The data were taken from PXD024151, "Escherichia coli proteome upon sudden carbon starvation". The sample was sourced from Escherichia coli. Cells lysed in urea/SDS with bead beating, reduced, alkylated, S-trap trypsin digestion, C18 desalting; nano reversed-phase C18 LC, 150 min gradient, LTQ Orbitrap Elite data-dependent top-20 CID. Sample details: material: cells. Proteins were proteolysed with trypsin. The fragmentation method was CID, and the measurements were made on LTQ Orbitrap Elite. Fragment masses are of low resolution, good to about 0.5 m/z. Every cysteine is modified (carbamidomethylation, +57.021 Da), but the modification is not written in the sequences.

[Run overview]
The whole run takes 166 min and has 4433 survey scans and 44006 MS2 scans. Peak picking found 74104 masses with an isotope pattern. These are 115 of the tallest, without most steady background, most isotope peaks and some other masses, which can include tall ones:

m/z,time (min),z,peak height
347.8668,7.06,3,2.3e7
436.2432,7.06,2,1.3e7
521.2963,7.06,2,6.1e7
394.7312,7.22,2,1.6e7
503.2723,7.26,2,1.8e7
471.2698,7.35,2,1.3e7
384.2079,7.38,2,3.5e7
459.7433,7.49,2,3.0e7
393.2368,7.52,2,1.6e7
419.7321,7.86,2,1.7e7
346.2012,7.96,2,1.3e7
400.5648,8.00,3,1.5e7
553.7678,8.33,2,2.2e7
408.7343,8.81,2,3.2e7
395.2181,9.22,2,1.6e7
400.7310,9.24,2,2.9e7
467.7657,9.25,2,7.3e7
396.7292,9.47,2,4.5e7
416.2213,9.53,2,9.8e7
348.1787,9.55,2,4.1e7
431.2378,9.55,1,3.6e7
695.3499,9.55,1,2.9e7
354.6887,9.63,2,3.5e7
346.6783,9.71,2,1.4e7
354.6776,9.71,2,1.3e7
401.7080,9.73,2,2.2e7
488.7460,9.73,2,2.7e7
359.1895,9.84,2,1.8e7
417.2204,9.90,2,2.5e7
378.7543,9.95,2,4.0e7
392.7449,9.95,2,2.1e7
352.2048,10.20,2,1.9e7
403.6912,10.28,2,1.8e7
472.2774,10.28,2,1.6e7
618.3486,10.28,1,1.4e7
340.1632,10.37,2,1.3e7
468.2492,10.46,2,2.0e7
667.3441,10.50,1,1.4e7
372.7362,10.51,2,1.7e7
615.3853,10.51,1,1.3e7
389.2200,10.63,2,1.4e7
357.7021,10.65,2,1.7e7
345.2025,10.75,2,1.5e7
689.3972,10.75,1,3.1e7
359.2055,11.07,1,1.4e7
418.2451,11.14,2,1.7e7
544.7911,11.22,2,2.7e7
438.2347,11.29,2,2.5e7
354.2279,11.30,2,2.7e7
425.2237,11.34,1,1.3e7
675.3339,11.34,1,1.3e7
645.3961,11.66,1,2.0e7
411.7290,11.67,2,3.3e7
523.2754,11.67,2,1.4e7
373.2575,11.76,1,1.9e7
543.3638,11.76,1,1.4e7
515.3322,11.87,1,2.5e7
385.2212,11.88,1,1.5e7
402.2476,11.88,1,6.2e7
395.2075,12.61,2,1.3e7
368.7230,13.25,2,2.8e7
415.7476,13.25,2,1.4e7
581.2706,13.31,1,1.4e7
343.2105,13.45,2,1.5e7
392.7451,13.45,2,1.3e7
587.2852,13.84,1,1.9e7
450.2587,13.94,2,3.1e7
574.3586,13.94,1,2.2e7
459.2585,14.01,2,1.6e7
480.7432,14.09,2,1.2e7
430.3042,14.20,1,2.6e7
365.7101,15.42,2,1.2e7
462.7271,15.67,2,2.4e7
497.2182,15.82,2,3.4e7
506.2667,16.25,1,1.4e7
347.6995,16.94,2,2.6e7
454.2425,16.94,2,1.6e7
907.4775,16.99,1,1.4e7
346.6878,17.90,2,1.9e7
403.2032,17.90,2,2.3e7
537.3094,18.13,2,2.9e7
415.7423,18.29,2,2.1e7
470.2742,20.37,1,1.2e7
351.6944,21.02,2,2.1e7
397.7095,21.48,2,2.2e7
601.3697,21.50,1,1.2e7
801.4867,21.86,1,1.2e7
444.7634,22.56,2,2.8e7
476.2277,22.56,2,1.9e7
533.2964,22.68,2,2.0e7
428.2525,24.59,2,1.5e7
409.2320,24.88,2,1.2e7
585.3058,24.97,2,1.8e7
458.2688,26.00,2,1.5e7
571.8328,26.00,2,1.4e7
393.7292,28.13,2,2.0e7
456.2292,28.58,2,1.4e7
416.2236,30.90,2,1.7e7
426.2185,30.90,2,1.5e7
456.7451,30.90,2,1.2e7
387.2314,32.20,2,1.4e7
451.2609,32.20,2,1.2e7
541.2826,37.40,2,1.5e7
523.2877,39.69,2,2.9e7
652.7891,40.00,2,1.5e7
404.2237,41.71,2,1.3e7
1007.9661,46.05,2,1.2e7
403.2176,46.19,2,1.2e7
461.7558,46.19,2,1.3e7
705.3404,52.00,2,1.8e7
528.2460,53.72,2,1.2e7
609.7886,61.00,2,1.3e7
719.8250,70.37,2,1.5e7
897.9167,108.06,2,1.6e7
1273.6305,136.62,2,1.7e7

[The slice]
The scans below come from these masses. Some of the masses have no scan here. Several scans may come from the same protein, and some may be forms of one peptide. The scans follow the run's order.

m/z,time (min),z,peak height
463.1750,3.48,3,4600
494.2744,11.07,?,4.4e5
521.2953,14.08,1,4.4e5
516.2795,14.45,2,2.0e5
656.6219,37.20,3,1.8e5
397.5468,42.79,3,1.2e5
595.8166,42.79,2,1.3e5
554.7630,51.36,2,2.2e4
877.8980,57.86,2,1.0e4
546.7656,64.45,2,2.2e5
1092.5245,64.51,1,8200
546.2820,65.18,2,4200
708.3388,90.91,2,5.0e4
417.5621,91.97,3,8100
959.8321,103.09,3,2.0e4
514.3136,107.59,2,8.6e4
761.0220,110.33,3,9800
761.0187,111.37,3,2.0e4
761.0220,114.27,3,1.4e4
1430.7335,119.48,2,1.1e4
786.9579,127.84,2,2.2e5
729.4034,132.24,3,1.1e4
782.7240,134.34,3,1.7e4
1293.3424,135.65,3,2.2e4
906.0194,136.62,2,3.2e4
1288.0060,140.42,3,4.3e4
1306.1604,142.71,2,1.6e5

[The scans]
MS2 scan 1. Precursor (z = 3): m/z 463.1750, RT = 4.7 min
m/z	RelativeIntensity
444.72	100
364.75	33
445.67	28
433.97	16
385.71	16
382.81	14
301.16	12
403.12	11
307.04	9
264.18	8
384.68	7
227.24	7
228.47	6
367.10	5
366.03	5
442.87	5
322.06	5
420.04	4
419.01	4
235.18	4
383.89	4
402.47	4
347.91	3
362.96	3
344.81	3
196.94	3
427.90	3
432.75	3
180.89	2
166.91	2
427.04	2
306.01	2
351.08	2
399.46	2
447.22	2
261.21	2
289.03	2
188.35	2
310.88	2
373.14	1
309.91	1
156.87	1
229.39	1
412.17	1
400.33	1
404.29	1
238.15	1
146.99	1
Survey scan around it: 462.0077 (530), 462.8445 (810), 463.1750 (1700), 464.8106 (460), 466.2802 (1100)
Match: none found

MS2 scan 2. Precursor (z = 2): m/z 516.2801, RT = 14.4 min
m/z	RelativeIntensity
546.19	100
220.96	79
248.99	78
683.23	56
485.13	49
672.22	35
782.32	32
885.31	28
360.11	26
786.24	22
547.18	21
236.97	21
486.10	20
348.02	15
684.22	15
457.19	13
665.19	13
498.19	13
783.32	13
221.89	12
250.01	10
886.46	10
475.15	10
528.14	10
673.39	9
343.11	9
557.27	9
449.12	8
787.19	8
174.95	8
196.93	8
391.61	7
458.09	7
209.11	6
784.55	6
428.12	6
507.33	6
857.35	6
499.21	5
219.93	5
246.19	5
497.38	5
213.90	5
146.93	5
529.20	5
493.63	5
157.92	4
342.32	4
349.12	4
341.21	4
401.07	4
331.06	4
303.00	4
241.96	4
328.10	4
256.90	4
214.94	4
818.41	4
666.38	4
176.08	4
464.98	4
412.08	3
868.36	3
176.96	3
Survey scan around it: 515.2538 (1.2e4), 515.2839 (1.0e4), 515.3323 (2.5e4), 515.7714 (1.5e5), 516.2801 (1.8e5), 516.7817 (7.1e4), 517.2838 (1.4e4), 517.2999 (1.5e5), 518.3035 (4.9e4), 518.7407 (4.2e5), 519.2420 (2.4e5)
Match: GRLTEDNVK (high, 99%)
Ion assignments: [(672.22, "b6"), (885.31, "b8"), (360.11, "y3"), (786.24, "b7"), (457.19, "y4-18"), (886.46, "b8 iso1"), (475.15, "y4"), (673.39, "b6 iso1"), (343.11, "y3-17"), (557.27, "b5"), (787.19, "b7 iso1"), (196.93, "b2-17"), (428.12, "b4"), (507.33, "p-18^2+"), (857.35, "a8"), (246.19, "y2"), (146.93, "y1"), (818.41, "y7"), (868.36, "b8-17")]

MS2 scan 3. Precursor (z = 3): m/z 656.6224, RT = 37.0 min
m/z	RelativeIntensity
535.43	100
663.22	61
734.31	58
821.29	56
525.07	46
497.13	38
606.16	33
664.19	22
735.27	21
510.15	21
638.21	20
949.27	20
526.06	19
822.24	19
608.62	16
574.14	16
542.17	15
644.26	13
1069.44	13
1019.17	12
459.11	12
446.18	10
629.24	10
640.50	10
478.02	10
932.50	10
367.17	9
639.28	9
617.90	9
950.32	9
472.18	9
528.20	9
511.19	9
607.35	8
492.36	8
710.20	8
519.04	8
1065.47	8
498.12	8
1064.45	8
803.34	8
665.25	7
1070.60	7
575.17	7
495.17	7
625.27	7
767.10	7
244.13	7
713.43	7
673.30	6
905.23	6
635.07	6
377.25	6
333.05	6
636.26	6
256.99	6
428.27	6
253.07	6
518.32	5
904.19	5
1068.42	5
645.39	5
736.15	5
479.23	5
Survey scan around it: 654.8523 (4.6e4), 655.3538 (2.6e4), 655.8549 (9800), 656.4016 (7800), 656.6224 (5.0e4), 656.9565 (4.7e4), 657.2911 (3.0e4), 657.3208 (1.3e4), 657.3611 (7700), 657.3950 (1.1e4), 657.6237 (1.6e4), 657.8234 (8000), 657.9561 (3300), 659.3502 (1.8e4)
Match: CPFHQ[Ammonia-loss]GGHDQSAGAGTTTR (medium, 70%); something unlisted (very low, 30%)
Ion assignments: [(535.43, "y5"), (663.22, "y7"), (734.31, "y8"), (821.29, "y9"), (606.16, "y6"), (664.19, "y7 iso1"), (735.27, "y8 iso1"), (510.15, "b9^2+"), (949.27, "y10"), (822.24, "y9 iso1"), (608.62, "b11-18^2+"), (574.14, "b10^2+"), (542.17, "b4"), (644.26, "b12-18^2+"), (1019.17, "b9"), (478.02, "y4"), (617.90, "b11^2+"), (950.32, "y10 iso1"), (607.35, "y6 iso1"), (710.20, "b6"), (1064.45, "y11"), (803.34, "y9-18"), (767.10, "b7"), (635.07, "b5-18")]

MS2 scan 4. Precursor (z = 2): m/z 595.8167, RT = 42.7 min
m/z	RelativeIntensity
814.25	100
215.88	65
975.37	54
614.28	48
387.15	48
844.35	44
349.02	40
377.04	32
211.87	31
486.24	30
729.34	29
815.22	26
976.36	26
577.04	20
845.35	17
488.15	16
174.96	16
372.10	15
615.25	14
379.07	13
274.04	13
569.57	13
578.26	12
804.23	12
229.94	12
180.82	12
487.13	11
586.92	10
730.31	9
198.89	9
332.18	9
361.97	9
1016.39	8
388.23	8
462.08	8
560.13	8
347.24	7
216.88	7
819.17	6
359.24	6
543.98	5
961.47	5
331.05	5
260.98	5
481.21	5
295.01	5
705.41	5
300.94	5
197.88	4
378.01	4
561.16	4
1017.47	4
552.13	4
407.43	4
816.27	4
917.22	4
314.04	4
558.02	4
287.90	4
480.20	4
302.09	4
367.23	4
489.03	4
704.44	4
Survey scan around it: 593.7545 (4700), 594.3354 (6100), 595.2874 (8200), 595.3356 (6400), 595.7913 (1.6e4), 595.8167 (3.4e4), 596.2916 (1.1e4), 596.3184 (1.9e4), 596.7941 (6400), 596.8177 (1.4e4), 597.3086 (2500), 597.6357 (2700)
Match: SQMDDKVLVR (high, 99%)
Ion assignments: [(215.88, "b2"), (975.37, "y8"), (614.28, "y5"), (387.15, "y3"), (844.35, "y7"), (486.24, "y4"), (729.34, "y6"), (976.36, "y8 iso1"), (577.04, "b5"), (845.35, "y7 iso1"), (488.15, "y8^2+"), (174.96, "y1"), (615.25, "y5 iso1"), (274.04, "y2"), (804.23, "b7"), (487.13, "y4 iso1"), (586.92, "p-18^2+"), (730.31, "y6 iso1"), (198.89, "b2-17"), (1016.39, "b9"), (388.23, "y3 iso1"), (462.08, "b4"), (560.13, "b5-17"), (197.88, "b2-18"), (1017.47, "b9 iso1"), (552.13, "y9^2+"), (917.22, "b8")]

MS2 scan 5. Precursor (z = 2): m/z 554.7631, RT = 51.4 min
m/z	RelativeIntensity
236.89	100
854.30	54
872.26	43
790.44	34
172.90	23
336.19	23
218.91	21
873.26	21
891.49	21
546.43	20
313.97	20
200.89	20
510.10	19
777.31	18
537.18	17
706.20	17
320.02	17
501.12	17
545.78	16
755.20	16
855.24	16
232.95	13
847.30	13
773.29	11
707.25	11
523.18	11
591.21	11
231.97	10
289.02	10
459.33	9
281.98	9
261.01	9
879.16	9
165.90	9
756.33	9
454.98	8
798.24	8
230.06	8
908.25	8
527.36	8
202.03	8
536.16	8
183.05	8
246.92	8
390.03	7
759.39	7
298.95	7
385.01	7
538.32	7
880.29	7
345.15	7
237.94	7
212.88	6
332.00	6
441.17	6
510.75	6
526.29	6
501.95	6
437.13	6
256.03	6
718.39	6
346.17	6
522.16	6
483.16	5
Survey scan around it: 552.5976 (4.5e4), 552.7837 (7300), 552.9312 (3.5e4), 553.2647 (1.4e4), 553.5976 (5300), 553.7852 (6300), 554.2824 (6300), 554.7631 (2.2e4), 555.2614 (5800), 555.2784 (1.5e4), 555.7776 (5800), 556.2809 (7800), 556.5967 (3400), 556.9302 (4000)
Match: EAMADRVVM[Oxidation]A (high, 99%)
Ion assignments: [(236.89, "y2"), (854.30, "b8-18"), (872.26, "b8"), (172.90, "a2"), (336.19, "y3"), (218.91, "y2-18"), (873.26, "b8 iso1"), (313.97, "b3-18"), (200.89, "b2"), (777.31, "y7"), (706.20, "y6"), (545.78, "p-18^2+"), (755.20, "b7-18"), (773.29, "b7"), (591.21, "y5"), (756.33, "b7-18 iso1"), (908.25, "y8"), (183.05, "b2-18"), (759.39, "y7-18"), (385.01, "b4-18"), (332.00, "b3")]

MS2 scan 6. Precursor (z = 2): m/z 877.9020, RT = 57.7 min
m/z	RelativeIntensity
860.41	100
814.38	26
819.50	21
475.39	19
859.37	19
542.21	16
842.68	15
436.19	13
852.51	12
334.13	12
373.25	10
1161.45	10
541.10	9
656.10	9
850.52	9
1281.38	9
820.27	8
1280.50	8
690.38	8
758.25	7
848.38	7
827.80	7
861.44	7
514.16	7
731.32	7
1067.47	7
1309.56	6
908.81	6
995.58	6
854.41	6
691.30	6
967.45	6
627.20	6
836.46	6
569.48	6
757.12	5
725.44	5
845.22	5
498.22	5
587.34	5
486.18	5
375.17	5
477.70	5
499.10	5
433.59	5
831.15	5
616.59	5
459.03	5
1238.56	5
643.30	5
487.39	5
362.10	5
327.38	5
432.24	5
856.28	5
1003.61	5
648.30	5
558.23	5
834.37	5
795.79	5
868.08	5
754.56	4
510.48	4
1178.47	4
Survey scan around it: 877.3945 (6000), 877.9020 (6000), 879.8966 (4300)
Match: unassigned

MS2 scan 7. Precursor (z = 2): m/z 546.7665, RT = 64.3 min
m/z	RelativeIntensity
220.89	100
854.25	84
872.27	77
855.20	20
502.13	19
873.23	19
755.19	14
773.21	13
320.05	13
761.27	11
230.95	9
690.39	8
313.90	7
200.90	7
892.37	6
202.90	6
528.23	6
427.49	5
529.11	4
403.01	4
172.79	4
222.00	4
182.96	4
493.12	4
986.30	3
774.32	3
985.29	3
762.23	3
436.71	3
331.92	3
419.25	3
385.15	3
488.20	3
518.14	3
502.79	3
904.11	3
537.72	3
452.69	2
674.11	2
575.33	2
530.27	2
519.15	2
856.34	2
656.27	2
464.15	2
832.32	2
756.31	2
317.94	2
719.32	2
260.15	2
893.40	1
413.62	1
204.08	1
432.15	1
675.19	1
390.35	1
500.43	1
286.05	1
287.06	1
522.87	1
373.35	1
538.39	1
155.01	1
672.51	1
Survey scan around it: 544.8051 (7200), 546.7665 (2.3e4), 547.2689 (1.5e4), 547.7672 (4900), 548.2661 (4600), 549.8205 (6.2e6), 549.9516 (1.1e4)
Relative to scan 5, this peptide measures about 15.99 Da lighter. Recurring here: scan 5's b2, b3, b7 and b8. Moved by the same mass: scan 5's y2 to 220.89, y3 to 320.05, y5 to 575.33, y7 to 761.27, y8 to 892.37.
Match: EAMADRVVMA (high, 99%)
Ion assignments: [(220.89, "y2"), (854.25, "b8-18"), (872.27, "b8"), (855.20, "b8-18 iso1"), (502.13, "b9^2+"), (873.23, "b8 iso1"), (755.19, "b7-18"), (773.21, "b7"), (320.05, "y3"), (761.27, "y7"), (313.90, "b3-18"), (200.90, "b2"), (892.37, "y8"), (202.90, "y2-18"), (403.01, "b4"), (182.96, "b2-18"), (986.30, "b9-17"), (774.32, "b7 iso1"), (985.29, "b9-18"), (762.23, "y7 iso1"), (331.92, "b3"), (385.15, "b4-18"), (518.14, "b5"), (537.72, "p-18^2+"), (674.11, "b6"), (575.33, "y5"), (656.27, "b6-18"), (893.40, "y8 iso1"), (675.19, "b6 iso1")]

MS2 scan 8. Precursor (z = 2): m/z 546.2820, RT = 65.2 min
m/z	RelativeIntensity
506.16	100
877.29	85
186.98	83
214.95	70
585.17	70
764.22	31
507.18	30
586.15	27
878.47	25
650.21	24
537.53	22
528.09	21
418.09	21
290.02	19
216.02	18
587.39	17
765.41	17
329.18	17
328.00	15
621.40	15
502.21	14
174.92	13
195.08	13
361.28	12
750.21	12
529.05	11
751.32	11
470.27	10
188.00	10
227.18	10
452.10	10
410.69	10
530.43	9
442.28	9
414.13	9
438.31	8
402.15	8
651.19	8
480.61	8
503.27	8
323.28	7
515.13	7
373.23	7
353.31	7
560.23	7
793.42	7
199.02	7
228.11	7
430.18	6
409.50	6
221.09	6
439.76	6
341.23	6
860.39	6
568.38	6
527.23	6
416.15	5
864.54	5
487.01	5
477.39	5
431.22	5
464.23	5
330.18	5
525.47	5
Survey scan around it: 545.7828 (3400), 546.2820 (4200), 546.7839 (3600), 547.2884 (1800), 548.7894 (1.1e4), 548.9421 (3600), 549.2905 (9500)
Match: TLLNTMQDR (high, 99%)
Ion assignments: [(877.29, "y7"), (186.98, "a2"), (214.95, "b2"), (764.22, "y6"), (878.47, "y7 iso1"), (650.21, "y5"), (418.09, "y3"), (290.02, "y2"), (765.41, "y6 iso1"), (328.00, "b3"), (174.92, "y1"), (442.28, "b4"), (414.13, "a4"), (651.19, "y5 iso1")]

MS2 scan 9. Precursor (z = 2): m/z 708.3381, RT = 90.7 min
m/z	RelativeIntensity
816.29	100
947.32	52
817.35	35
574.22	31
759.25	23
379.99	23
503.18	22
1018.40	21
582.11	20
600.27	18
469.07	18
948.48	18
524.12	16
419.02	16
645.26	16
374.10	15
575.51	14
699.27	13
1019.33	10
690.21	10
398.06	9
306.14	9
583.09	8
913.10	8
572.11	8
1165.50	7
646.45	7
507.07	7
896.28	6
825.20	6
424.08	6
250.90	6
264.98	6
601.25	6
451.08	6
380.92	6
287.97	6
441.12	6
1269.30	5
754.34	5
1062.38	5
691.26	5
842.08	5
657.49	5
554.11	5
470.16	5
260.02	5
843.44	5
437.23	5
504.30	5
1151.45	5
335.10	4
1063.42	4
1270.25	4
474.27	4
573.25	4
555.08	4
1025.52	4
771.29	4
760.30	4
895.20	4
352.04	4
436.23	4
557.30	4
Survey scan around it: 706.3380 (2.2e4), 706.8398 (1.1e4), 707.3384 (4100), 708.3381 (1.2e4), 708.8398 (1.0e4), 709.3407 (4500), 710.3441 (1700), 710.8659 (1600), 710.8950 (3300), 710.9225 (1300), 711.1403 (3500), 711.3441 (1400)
Match: YSFAMGNAAENIK (high, 99%)
Ion assignments: [(816.29, "y8"), (947.32, "y9"), (817.35, "y8 iso1"), (574.22, "y5"), (759.25, "y7"), (379.99, "b3-18 or y7^2+"), (503.18, "y4"), (1018.40, "y10"), (582.11, "b5-18"), (600.27, "b5"), (469.07, "b4"), (948.48, "y9 iso1"), (645.26, "y6"), (374.10, "y3"), (699.27, "p-18^2+"), (1019.33, "y10 iso1"), (398.06, "b3"), (583.09, "b5-18 iso1"), (572.11, "a5"), (1165.50, "y11"), (646.45, "y6 iso1"), (896.28, "b9-17"), (825.20, "b8-17"), (250.90, "b2"), (601.25, "b5 iso1"), (451.08, "b4-18"), (441.12, "a4"), (1269.30, "b12"), (470.16, "b4 iso1"), (260.02, "y2"), (504.30, "y4 iso1"), (1270.25, "b12 iso1"), (474.27, "y9^2+"), (771.29, "b7"), (760.30, "y7 iso1"), (895.20, "b9-18")]

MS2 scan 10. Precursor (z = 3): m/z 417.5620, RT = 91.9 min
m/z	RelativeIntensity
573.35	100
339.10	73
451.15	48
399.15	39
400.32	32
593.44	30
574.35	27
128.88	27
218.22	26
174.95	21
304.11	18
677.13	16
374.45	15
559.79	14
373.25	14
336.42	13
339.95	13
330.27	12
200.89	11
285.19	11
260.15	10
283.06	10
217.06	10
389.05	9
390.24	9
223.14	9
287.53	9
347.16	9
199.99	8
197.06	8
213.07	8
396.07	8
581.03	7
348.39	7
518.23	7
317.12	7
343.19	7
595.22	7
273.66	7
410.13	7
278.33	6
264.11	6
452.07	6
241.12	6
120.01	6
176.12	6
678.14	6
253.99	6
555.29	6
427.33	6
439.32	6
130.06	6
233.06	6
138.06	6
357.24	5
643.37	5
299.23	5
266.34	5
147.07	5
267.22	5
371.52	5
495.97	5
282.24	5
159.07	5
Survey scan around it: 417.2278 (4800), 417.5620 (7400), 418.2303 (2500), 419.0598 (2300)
Match: MKVTLPEFER with an M+1 precursor (fairly high, 90%)
Ion assignments: [(573.35, "b5"), (339.10, "y5^2+"), (451.15, "y3"), (574.35, "b5 iso1"), (174.95, "y1"), (304.11, "y2"), (677.13, "y5"), (559.79, "y9^2+"), (330.27, "y5-18^2+"), (260.15, "b2"), (287.53, "b5^2+"), (452.07, "y3 iso1"), (120.01, "F immonium"), (678.14, "y5 iso1")]

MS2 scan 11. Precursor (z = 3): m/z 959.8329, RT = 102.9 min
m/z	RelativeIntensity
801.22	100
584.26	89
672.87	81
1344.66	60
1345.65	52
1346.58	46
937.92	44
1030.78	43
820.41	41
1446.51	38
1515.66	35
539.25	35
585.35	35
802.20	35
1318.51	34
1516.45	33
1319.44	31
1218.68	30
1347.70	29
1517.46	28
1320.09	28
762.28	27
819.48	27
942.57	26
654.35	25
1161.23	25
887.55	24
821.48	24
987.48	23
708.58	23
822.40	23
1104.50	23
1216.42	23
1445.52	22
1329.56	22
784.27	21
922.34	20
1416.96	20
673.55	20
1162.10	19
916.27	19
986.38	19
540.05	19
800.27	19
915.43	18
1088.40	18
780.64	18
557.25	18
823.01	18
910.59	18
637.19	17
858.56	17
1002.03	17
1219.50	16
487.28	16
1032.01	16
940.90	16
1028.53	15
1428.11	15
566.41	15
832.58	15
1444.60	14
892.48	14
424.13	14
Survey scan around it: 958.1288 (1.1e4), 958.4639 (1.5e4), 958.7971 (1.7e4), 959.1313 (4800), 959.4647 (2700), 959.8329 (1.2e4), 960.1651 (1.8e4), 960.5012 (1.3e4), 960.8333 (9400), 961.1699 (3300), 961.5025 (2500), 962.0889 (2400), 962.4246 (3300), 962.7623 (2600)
Match: QLAEDNFGETEEVAPPTLRPVPPVSGK (high, 99%)
Ion assignments: [(584.26, "y6"), (672.87, "y13^2+"), (1344.66, "y13"), (1345.65, "y13 iso1"), (937.92, "y18^2+"), (1030.78, "y20^2+"), (539.25, "b5-18"), (585.35, "y6 iso1"), (1318.51, "y25^2+"), (1218.68, "y23^2+"), (654.35, "b6-17"), (1161.23, "y22^2+"), (987.48, "b9-17"), (708.58, "y14^2+"), (1104.50, "y21^2+"), (1216.42, "b11-18"), (986.38, "b9-18"), (800.27, "b7-18"), (1088.40, "b10-17"), (780.64, "y8"), (557.25, "b5"), (1002.03, "y19^2+"), (487.28, "y5"), (566.41, "y6-18"), (1444.60, "b13-18"), (424.13, "b4-18")]

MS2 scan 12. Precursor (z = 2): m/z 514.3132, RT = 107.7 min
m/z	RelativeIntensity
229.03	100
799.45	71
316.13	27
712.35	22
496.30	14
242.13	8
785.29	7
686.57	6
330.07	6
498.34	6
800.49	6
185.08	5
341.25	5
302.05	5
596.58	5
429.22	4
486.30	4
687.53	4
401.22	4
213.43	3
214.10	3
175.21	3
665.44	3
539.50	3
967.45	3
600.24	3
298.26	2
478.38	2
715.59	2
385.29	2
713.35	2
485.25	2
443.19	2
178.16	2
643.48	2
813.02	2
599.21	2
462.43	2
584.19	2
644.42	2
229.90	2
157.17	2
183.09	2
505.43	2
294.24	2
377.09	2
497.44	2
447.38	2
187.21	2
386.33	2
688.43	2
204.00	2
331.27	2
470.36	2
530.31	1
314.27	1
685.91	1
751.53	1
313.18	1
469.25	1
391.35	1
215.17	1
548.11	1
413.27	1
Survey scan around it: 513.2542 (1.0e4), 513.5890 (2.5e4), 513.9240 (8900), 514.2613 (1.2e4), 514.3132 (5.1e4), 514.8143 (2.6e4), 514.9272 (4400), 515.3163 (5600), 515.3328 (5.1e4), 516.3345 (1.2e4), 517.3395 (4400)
Match: RVEITLSPL (high, 99%)
Ion assignments: [(229.03, "y2"), (799.45, "b7"), (316.13, "y3"), (712.35, "b6"), (498.34, "b4"), (800.49, "b7 iso1"), (429.22, "y4"), (385.29, "b3"), (713.35, "b6 iso1")]

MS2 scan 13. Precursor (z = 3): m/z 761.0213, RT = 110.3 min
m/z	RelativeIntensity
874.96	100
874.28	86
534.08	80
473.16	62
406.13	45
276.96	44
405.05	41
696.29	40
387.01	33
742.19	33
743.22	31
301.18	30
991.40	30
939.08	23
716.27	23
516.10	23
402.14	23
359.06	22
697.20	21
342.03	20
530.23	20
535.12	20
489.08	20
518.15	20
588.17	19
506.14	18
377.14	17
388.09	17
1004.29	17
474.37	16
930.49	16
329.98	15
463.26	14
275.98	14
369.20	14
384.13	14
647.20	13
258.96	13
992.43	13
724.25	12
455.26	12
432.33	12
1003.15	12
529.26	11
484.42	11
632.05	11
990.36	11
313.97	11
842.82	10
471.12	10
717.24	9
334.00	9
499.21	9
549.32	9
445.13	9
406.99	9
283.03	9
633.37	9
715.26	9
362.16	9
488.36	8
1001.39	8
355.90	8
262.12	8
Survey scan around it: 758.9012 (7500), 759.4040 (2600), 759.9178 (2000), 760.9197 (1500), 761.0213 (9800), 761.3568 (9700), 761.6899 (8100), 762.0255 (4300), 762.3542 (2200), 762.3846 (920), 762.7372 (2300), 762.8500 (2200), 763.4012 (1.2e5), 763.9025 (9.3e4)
Match: AGFEEPM[Oxidation]LQNFGSSHDIMVR (high, 99%)
Ion assignments: [(874.28, "y15^2+"), (534.08, "b5"), (405.05, "y3 or b4"), (696.29, "y12^2+"), (387.01, "y3-18 or b4-18"), (939.08, "y16^2+ or b17^2+"), (516.10, "b5-18"), (535.12, "b5 iso1"), (518.15, "y4"), (1004.29, "b18^2+"), (275.98, "b3"), (633.37, "y5"), (1001.39, "y9")]

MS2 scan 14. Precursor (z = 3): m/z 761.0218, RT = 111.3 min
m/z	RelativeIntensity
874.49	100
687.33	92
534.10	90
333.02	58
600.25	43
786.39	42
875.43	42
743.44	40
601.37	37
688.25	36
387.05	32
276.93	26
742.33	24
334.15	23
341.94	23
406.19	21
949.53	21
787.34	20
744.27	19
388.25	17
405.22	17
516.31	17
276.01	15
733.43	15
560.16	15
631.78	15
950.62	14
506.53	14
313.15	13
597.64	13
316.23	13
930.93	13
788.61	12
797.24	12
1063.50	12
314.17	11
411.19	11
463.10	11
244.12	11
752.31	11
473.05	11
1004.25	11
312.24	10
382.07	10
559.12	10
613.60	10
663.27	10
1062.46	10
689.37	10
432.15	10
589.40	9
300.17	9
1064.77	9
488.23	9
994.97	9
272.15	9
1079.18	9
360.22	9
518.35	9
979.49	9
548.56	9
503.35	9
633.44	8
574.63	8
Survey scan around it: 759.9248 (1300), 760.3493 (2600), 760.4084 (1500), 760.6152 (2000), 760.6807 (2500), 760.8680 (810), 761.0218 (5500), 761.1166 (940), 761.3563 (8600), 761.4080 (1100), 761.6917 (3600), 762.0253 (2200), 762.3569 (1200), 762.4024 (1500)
Same precursor as scan 13. Recurring here: scan 13's b3, b5, y4, y5 and y15^2+.
Match: AGFEEPM[Oxidation]LQNFGSSHDIMVR (fairly high, 90%); AGFEEPMLQNFGSSHDIM[Oxidation]VR (very low, 10%)
Ion assignments (top candidate): [(874.49, "y15^2+"), (534.10, "b5"), (387.05, "b4-18 or y3-18"), (405.22, "y3 or b4"), (276.01, "b3"), (631.78, "y11^2+ or b11-18^2+"), (752.31, "y13^2+ or y6-18"), (518.35, "y4"), (633.44, "y5"), (574.63, "y10^2+")]

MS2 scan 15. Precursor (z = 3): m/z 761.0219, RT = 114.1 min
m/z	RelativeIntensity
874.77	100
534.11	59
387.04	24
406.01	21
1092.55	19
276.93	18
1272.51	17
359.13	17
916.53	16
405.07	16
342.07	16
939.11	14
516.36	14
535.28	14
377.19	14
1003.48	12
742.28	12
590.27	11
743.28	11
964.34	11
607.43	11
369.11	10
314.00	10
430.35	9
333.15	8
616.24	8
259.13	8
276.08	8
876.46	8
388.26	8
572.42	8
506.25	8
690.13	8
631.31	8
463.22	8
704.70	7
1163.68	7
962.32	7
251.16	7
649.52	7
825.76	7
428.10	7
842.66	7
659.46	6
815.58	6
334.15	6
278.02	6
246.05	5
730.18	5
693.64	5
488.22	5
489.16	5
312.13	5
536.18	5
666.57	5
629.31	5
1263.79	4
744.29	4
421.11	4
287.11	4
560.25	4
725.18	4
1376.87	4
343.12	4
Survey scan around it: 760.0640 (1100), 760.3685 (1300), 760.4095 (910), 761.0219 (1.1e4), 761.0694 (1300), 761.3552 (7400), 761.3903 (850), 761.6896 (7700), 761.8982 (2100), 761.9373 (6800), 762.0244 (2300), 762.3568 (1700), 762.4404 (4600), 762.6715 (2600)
Match: AGFEEPMLQNFGSSHDIM[Oxidation]VR (low, 60%); AGFEEPM[Oxidation]LQNFGSSHDIMVR (very low, 30%)
Ion assignments (top candidate): [(874.77, "y15^2+ or b16^2+"), (534.11, "y4 or b5"), (387.04, "b4-18"), (405.07, "b4"), (939.11, "y16^2+"), (377.19, "a4"), (1003.48, "y17^2+ or b9"), (276.08, "b3"), (704.70, "b13^2+"), (825.76, "y14^2+"), (421.11, "y3")]

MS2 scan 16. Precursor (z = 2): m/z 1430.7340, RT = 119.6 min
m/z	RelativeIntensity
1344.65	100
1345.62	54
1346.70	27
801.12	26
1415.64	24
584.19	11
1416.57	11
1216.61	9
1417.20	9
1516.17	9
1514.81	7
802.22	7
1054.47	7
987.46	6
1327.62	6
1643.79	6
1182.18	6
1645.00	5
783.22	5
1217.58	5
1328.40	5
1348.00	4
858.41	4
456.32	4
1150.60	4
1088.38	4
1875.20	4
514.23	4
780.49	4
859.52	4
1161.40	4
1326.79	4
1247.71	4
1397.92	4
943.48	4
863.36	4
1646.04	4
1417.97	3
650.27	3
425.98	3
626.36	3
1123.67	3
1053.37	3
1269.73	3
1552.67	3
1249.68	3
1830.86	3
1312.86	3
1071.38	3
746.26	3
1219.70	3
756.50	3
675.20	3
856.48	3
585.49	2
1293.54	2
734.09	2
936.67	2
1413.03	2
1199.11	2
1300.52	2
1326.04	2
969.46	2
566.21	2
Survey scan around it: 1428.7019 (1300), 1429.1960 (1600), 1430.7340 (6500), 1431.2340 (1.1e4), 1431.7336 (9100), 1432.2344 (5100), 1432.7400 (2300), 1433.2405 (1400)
Compared with scan 11, this peptide measures about 17.02 Da lighter. Shared peaks include that scan's y6, y8 and y13.
Match: [Gln->pyro-Glu]-QLAEDNFGETEEVAPPTLRPVPPVSGK (high, 99%)
Ion assignments: [(1344.65, "y13"), (1345.62, "y13 iso1"), (801.12, "b7"), (1415.64, "y14"), (584.19, "y6"), (1416.57, "y14 iso1"), (1514.81, "y15"), (802.22, "b7 iso1"), (987.46, "b9"), (1327.62, "y13-17"), (1643.79, "y16"), (783.22, "b7-18"), (858.41, "b8"), (1150.60, "y11"), (1088.38, "b10"), (780.49, "y8"), (1326.79, "y13-18"), (1247.71, "y12"), (1071.38, "b10-17"), (969.46, "b9-18"), (566.21, "y6-18")]

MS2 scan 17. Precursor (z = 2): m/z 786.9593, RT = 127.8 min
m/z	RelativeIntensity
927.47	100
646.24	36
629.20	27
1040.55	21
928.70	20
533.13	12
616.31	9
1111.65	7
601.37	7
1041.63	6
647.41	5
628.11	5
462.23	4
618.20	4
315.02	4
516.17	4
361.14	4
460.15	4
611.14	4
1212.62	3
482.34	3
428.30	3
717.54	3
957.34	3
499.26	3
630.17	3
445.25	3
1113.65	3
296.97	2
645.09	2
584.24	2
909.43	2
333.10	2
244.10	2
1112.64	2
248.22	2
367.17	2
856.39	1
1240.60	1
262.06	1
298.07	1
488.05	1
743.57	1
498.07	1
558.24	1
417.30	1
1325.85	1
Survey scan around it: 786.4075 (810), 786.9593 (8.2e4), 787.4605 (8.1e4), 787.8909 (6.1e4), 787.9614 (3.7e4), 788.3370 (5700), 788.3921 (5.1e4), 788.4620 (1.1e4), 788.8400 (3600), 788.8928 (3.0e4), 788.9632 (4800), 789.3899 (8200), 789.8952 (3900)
Match: AFNEALPLTGVVLTK (high, 99%)
Ion assignments: [(927.47, "y9"), (646.24, "b6"), (629.20, "b6-17"), (1040.55, "y10"), (533.13, "b5"), (616.31, "y6"), (1111.65, "y11"), (1041.63, "y10 iso1"), (647.41, "b6 iso1"), (628.11, "b6-18"), (462.23, "b4"), (618.20, "a6"), (315.02, "b3-18"), (516.17, "b5-17"), (361.14, "y3"), (460.15, "y4"), (1212.62, "b12"), (957.34, "b9"), (630.17, "b6-17 iso1"), (1113.65, "b11"), (333.10, "b3"), (1112.64, "y11 iso1"), (856.39, "b8")]

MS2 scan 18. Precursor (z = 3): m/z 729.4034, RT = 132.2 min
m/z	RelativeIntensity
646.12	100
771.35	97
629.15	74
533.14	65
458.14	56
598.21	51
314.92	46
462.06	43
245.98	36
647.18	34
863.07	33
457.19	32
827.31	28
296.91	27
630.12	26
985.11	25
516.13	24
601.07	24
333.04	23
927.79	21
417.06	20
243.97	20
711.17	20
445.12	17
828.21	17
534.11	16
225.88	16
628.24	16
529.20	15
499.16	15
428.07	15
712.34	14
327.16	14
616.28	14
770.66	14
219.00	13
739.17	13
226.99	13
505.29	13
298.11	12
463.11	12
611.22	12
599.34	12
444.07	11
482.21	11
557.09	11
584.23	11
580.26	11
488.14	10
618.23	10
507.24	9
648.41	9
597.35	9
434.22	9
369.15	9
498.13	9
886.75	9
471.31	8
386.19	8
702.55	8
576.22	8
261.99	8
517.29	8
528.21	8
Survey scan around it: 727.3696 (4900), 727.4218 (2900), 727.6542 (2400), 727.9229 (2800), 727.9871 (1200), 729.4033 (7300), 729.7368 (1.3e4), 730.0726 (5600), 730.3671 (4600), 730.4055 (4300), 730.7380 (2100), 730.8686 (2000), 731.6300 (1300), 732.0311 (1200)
Relative to scan 17, this peptide measures about 613.28 Da heavier. Shared peaks include scan 17's b3, b4 and b6.
Match: AFNEALPLTGVVLTKVDGDAR (fairly high, 90%)
Ion assignments: [(646.12, "b6"), (771.35, "y15^2+"), (629.15, "b6-17"), (533.14, "y5 or b5"), (462.06, "b4"), (245.98, "y2"), (647.18, "b6 iso1"), (863.07, "y17^2+"), (827.31, "y16^2+ or b16^2+"), (630.12, "b6-17 iso1"), (516.13, "b5-17 or y5-17"), (333.04, "b3"), (628.24, "b6-18"), (219.00, "b2"), (463.11, "b4 iso1"), (444.07, "b4-18"), (618.23, "a6")]

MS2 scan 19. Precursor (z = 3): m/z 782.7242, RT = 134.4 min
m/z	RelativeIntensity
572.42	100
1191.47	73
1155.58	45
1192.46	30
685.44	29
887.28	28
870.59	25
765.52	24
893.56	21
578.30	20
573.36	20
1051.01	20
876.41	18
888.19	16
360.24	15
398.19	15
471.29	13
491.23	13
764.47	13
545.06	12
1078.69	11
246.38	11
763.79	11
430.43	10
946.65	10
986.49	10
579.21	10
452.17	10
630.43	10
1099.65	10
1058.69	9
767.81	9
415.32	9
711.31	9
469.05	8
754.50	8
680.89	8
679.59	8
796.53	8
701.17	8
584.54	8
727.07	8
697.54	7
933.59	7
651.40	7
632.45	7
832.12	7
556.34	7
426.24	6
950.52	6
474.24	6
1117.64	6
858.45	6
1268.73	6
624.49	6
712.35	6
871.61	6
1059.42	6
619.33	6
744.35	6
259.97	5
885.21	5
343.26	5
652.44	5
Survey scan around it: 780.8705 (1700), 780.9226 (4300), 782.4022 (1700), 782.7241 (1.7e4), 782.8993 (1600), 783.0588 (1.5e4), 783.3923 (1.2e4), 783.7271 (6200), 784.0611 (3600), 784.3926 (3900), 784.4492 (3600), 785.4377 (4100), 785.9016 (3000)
Match: NMGGMASLMGKLPGMGQIPDNVK (high, 99%)
Ion assignments: [(572.42, "y5"), (1191.47, "b12"), (1155.58, "y11"), (1192.46, "b12 iso1"), (685.44, "y6"), (870.59, "y8"), (893.56, "b9"), (578.30, "y11^2+"), (573.36, "y5 iso1"), (1051.01, "b21^2+ or y21^2+"), (876.41, "b9-17"), (360.24, "y3 or b4"), (491.23, "b5"), (1078.69, "b11"), (246.38, "y2"), (1058.69, "y10"), (767.81, "b16^2+"), (796.53, "y7-17"), (933.59, "b10-17"), (632.45, "b7-17"), (950.52, "b10"), (474.24, "b5-17"), (1268.73, "y12"), (871.61, "y8 iso1"), (744.35, "b8-18")]

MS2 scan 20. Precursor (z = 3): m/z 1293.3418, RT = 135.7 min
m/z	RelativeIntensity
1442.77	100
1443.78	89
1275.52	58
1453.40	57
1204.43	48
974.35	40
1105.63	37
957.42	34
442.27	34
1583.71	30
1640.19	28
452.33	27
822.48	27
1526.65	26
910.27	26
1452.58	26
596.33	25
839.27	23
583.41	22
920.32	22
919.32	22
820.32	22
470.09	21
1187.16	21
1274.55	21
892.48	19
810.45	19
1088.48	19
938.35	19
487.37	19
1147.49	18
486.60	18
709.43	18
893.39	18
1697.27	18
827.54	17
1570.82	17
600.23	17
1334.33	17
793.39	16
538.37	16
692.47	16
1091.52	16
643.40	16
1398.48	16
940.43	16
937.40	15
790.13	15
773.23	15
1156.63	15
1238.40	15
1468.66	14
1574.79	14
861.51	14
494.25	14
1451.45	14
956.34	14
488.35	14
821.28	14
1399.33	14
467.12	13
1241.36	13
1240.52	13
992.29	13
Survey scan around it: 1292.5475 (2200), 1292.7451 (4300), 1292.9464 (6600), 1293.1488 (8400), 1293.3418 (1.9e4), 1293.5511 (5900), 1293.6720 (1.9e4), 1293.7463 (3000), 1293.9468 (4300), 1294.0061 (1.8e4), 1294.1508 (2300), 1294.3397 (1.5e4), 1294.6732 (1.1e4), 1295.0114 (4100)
Match: SGDNIILNM[Oxidation]PNNVTFDSSSATLKPAGANTLTGVAMVLK (fairly high, 90%)
Ion assignments: [(1442.77, "y15"), (1443.78, "y15 iso1"), (974.35, "b9"), (957.42, "b9-17"), (1583.71, "y31^2+"), (1640.19, "y32^2+"), (1526.65, "y30^2+"), (1452.58, "y29^2+"), (470.09, "b5-17"), (1274.55, "y13"), (827.54, "b8 or y25^3+"), (1570.82, "y16"), (600.23, "b6"), (643.40, "y6-17"), (1398.48, "b13"), (956.34, "b9-18"), (1399.33, "b13 iso1"), (1240.52, "y25^2+")]

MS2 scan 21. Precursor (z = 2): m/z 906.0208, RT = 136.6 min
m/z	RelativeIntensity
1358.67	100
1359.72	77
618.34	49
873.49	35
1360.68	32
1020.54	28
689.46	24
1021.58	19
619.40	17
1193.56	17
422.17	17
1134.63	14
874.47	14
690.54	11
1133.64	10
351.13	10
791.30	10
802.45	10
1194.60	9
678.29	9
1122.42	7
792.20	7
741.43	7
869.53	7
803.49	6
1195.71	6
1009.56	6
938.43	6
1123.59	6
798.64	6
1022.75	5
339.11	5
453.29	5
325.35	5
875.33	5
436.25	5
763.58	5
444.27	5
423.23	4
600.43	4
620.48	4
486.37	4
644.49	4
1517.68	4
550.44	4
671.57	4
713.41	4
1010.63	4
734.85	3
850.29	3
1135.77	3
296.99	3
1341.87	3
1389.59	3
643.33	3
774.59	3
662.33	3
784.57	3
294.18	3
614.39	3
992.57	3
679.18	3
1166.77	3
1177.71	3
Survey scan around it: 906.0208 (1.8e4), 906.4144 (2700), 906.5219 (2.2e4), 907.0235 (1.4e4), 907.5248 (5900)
Match: [Gln->pyro-Glu]-QNVKPQLFALAPVAGFK (high, 99%)
Ion assignments: [(1358.67, "y13"), (1359.72, "y13 iso1"), (618.34, "y6"), (873.49, "y9"), (1020.54, "y10"), (689.46, "y7"), (1021.58, "y10 iso1"), (619.40, "y6 iso1"), (1193.56, "b11"), (422.17, "y4"), (874.47, "y9 iso1"), (690.54, "y7 iso1"), (1133.64, "y11"), (351.13, "y3"), (791.30, "b7"), (802.45, "y8"), (1194.60, "b11 iso1"), (678.29, "b6"), (803.49, "y8 iso1"), (1009.56, "b9"), (938.43, "b8"), (453.29, "b4"), (436.25, "b4-17"), (423.23, "y4 iso1"), (1517.68, "b15"), (1010.63, "b9 iso1"), (1389.59, "b13"), (294.18, "y2"), (992.57, "b9-17"), (679.18, "b6 iso1")]

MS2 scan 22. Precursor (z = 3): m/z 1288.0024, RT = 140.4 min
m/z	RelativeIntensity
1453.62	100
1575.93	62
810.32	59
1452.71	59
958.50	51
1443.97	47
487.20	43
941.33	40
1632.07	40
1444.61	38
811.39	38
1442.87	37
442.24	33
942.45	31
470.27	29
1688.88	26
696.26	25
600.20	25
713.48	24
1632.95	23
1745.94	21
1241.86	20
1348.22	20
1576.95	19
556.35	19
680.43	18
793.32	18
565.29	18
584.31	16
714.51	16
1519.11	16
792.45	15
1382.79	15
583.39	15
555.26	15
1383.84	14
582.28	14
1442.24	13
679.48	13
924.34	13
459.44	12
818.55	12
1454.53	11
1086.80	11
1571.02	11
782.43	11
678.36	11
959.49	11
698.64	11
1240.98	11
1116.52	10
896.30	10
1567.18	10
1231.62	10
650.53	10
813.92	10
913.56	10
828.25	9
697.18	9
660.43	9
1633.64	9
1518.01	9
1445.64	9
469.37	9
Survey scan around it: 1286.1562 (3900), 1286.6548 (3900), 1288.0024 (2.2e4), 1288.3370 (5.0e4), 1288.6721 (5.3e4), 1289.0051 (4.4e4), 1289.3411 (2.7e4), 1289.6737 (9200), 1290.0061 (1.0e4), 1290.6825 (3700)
Compared with scan 20, the neutral mass is about 16.02 Da lighter. Shared peaks include that scan's b6, y15, y16, y25^2+ and y29^2+. Shifted by that mass, divided by the ion's charge: scan 20's b9 to 958.50, b13 to 1382.79, y32^2+ to 1632.07.
Match: SGDNIILNMPNNVTFDSSSATLKPAGANTLTGVAMVLK (fairly high, 90%)
Ion assignments: [(1452.71, "y29^2+"), (958.50, "b9"), (1443.97, "y29-18^2+"), (487.20, "b5"), (1632.07, "y32^2+"), (1442.87, "y15"), (470.27, "b5-17"), (1688.88, "y33^2+"), (600.20, "b6"), (713.48, "b7"), (1745.94, "b16"), (1382.79, "b13"), (583.39, "b6-17"), (1383.84, "b13 iso1"), (582.28, "b6-18"), (818.55, "y8"), (1571.02, "y16"), (959.49, "b9 iso1"), (1240.98, "y25^2+"), (1116.52, "y23^2+"), (913.56, "y9-18"), (660.43, "y6"), (469.37, "b5-18")]

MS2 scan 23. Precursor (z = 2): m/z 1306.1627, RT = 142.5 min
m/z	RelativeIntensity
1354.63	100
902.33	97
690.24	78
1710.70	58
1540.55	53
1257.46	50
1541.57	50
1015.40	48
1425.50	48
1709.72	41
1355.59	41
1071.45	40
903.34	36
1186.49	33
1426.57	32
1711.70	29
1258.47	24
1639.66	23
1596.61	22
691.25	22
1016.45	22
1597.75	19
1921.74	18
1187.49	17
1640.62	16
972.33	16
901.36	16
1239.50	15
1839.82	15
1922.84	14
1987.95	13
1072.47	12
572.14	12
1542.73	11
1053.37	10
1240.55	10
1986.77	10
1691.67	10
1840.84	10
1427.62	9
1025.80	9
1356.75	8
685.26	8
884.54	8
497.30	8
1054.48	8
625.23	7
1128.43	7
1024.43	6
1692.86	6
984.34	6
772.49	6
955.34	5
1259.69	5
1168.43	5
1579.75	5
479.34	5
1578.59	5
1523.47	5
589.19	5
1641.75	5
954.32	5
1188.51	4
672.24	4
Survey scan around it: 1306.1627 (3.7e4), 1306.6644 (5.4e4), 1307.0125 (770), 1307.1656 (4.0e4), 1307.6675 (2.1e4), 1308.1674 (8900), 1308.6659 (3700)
Match: SPAGAIQFEAVDAPEIIPDPFDPSK (high, 99%)
Ion assignments: [(1354.63, "y12"), (902.33, "y8"), (690.24, "y6"), (1710.70, "y16"), (1540.55, "y14"), (1257.46, "y11 or b13"), (1541.57, "y14 iso1"), (1015.40, "y9"), (1425.50, "y13"), (1709.72, "b17"), (1355.59, "y12 iso1"), (1071.45, "b11"), (903.34, "y8 iso1"), (1186.49, "b12"), (1426.57, "y13 iso1"), (1711.70, "y16 iso1"), (1639.66, "y15"), (1596.61, "b16"), (691.25, "y6 iso1"), (1016.45, "y9 iso1"), (1597.75, "b16 iso1"), (1921.74, "b19"), (1187.49, "b12 iso1"), (1640.62, "y15 iso1"), (972.33, "b10"), (901.36, "b9"), (1239.50, "b13-18 or y11-18"), (1839.82, "y17"), (1922.84, "b19 iso1"), (1987.95, "y18 iso1"), (1072.47, "b11 iso1"), (1053.37, "b11-18"), (1986.77, "y18"), (1691.67, "b17-18"), (1840.84, "y17 iso1"), (497.30, "b6"), (625.23, "b7"), (1128.43, "y10"), (1692.86, "b17-18 iso1"), (955.34, "b10-17"), (1168.43, "b12-18"), (1578.59, "b16-18"), (1523.47, "y14-17"), (954.32, "b10-18"), (672.24, "y6-18")]

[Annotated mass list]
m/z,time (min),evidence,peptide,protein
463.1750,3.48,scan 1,unknown,-
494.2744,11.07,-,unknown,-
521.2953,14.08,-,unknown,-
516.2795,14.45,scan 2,GRLTEDNVK,ffh
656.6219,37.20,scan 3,CPFHQ[Ammonia-loss]GGHDQSAGAGTTTR (uncertain),"katG1 (or a close relative), if the peptide is right"
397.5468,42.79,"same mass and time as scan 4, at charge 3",SQMDDKVLVR,ffh
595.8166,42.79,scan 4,SQMDDKVLVR,ffh
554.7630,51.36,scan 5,EAMADRVVM[Oxidation]A,rmf
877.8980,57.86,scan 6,unknown,-
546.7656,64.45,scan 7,EAMADRVVMA,rmf
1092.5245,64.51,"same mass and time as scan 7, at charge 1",EAMADRVVMA,rmf
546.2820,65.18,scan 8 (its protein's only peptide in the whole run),TLLNTMQDR,sgrR (rests on one peptide)
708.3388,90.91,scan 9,YSFAMGNAAENIK,ybiV
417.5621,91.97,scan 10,MKVTLPEFER with an M+1 precursor,hldE
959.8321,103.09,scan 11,QLAEDNFGETEEVAPPTLRPVPPVSGK,dhaM
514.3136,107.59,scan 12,RVEITLSPL,yiaD
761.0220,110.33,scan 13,AGFEEPM[Oxidation]LQNFGSSHDIMVR,secF
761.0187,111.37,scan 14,AGFEEPM[Oxidation]LQNFGSSHDIMVR (site uncertain),secF
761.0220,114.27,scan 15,AGFEEPMLQNFGSSHDIM[Oxidation]VR (site uncertain),secF
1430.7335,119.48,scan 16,[Gln->pyro-Glu]-QLAEDNFGETEEVAPPTLRPVPPVSGK,dhaM
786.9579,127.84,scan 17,AFNEALPLTGVVLTK,ffh
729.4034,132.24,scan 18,AFNEALPLTGVVLTKVDGDAR,ffh
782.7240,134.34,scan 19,NMGGMASLMGKLPGMGQIPDNVK,ffh
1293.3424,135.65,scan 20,SGDNIILNM[Oxidation]PNNVTFDSSSATLKPAGANTLTGVAMVLK,yiaD
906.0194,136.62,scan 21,[Gln->pyro-Glu]-QNVKPQLFALAPVAGFK,amiC
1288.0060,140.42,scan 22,SGDNIILNMPNNVTFDSSSATLKPAGANTLTGVAMVLK,yiaD
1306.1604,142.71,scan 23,SPAGAIQFEAVDAPEIIPDPFDPSK,katG1 (or a close relative)

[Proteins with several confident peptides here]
- Scans 2, 4, 17, 18 and 19: 5 peptides of Signal recognition particle protein (ffh, P0AGD9). These scans cover residues 20-28, 235-255 and 343-375 of its 453 residues.
- Scans 12, 20 and 22: 2 peptides of Probable lipoprotein YiaD (yiaD, P37665). These scans cover residues 102-139 and 211-219 of its 219 residues.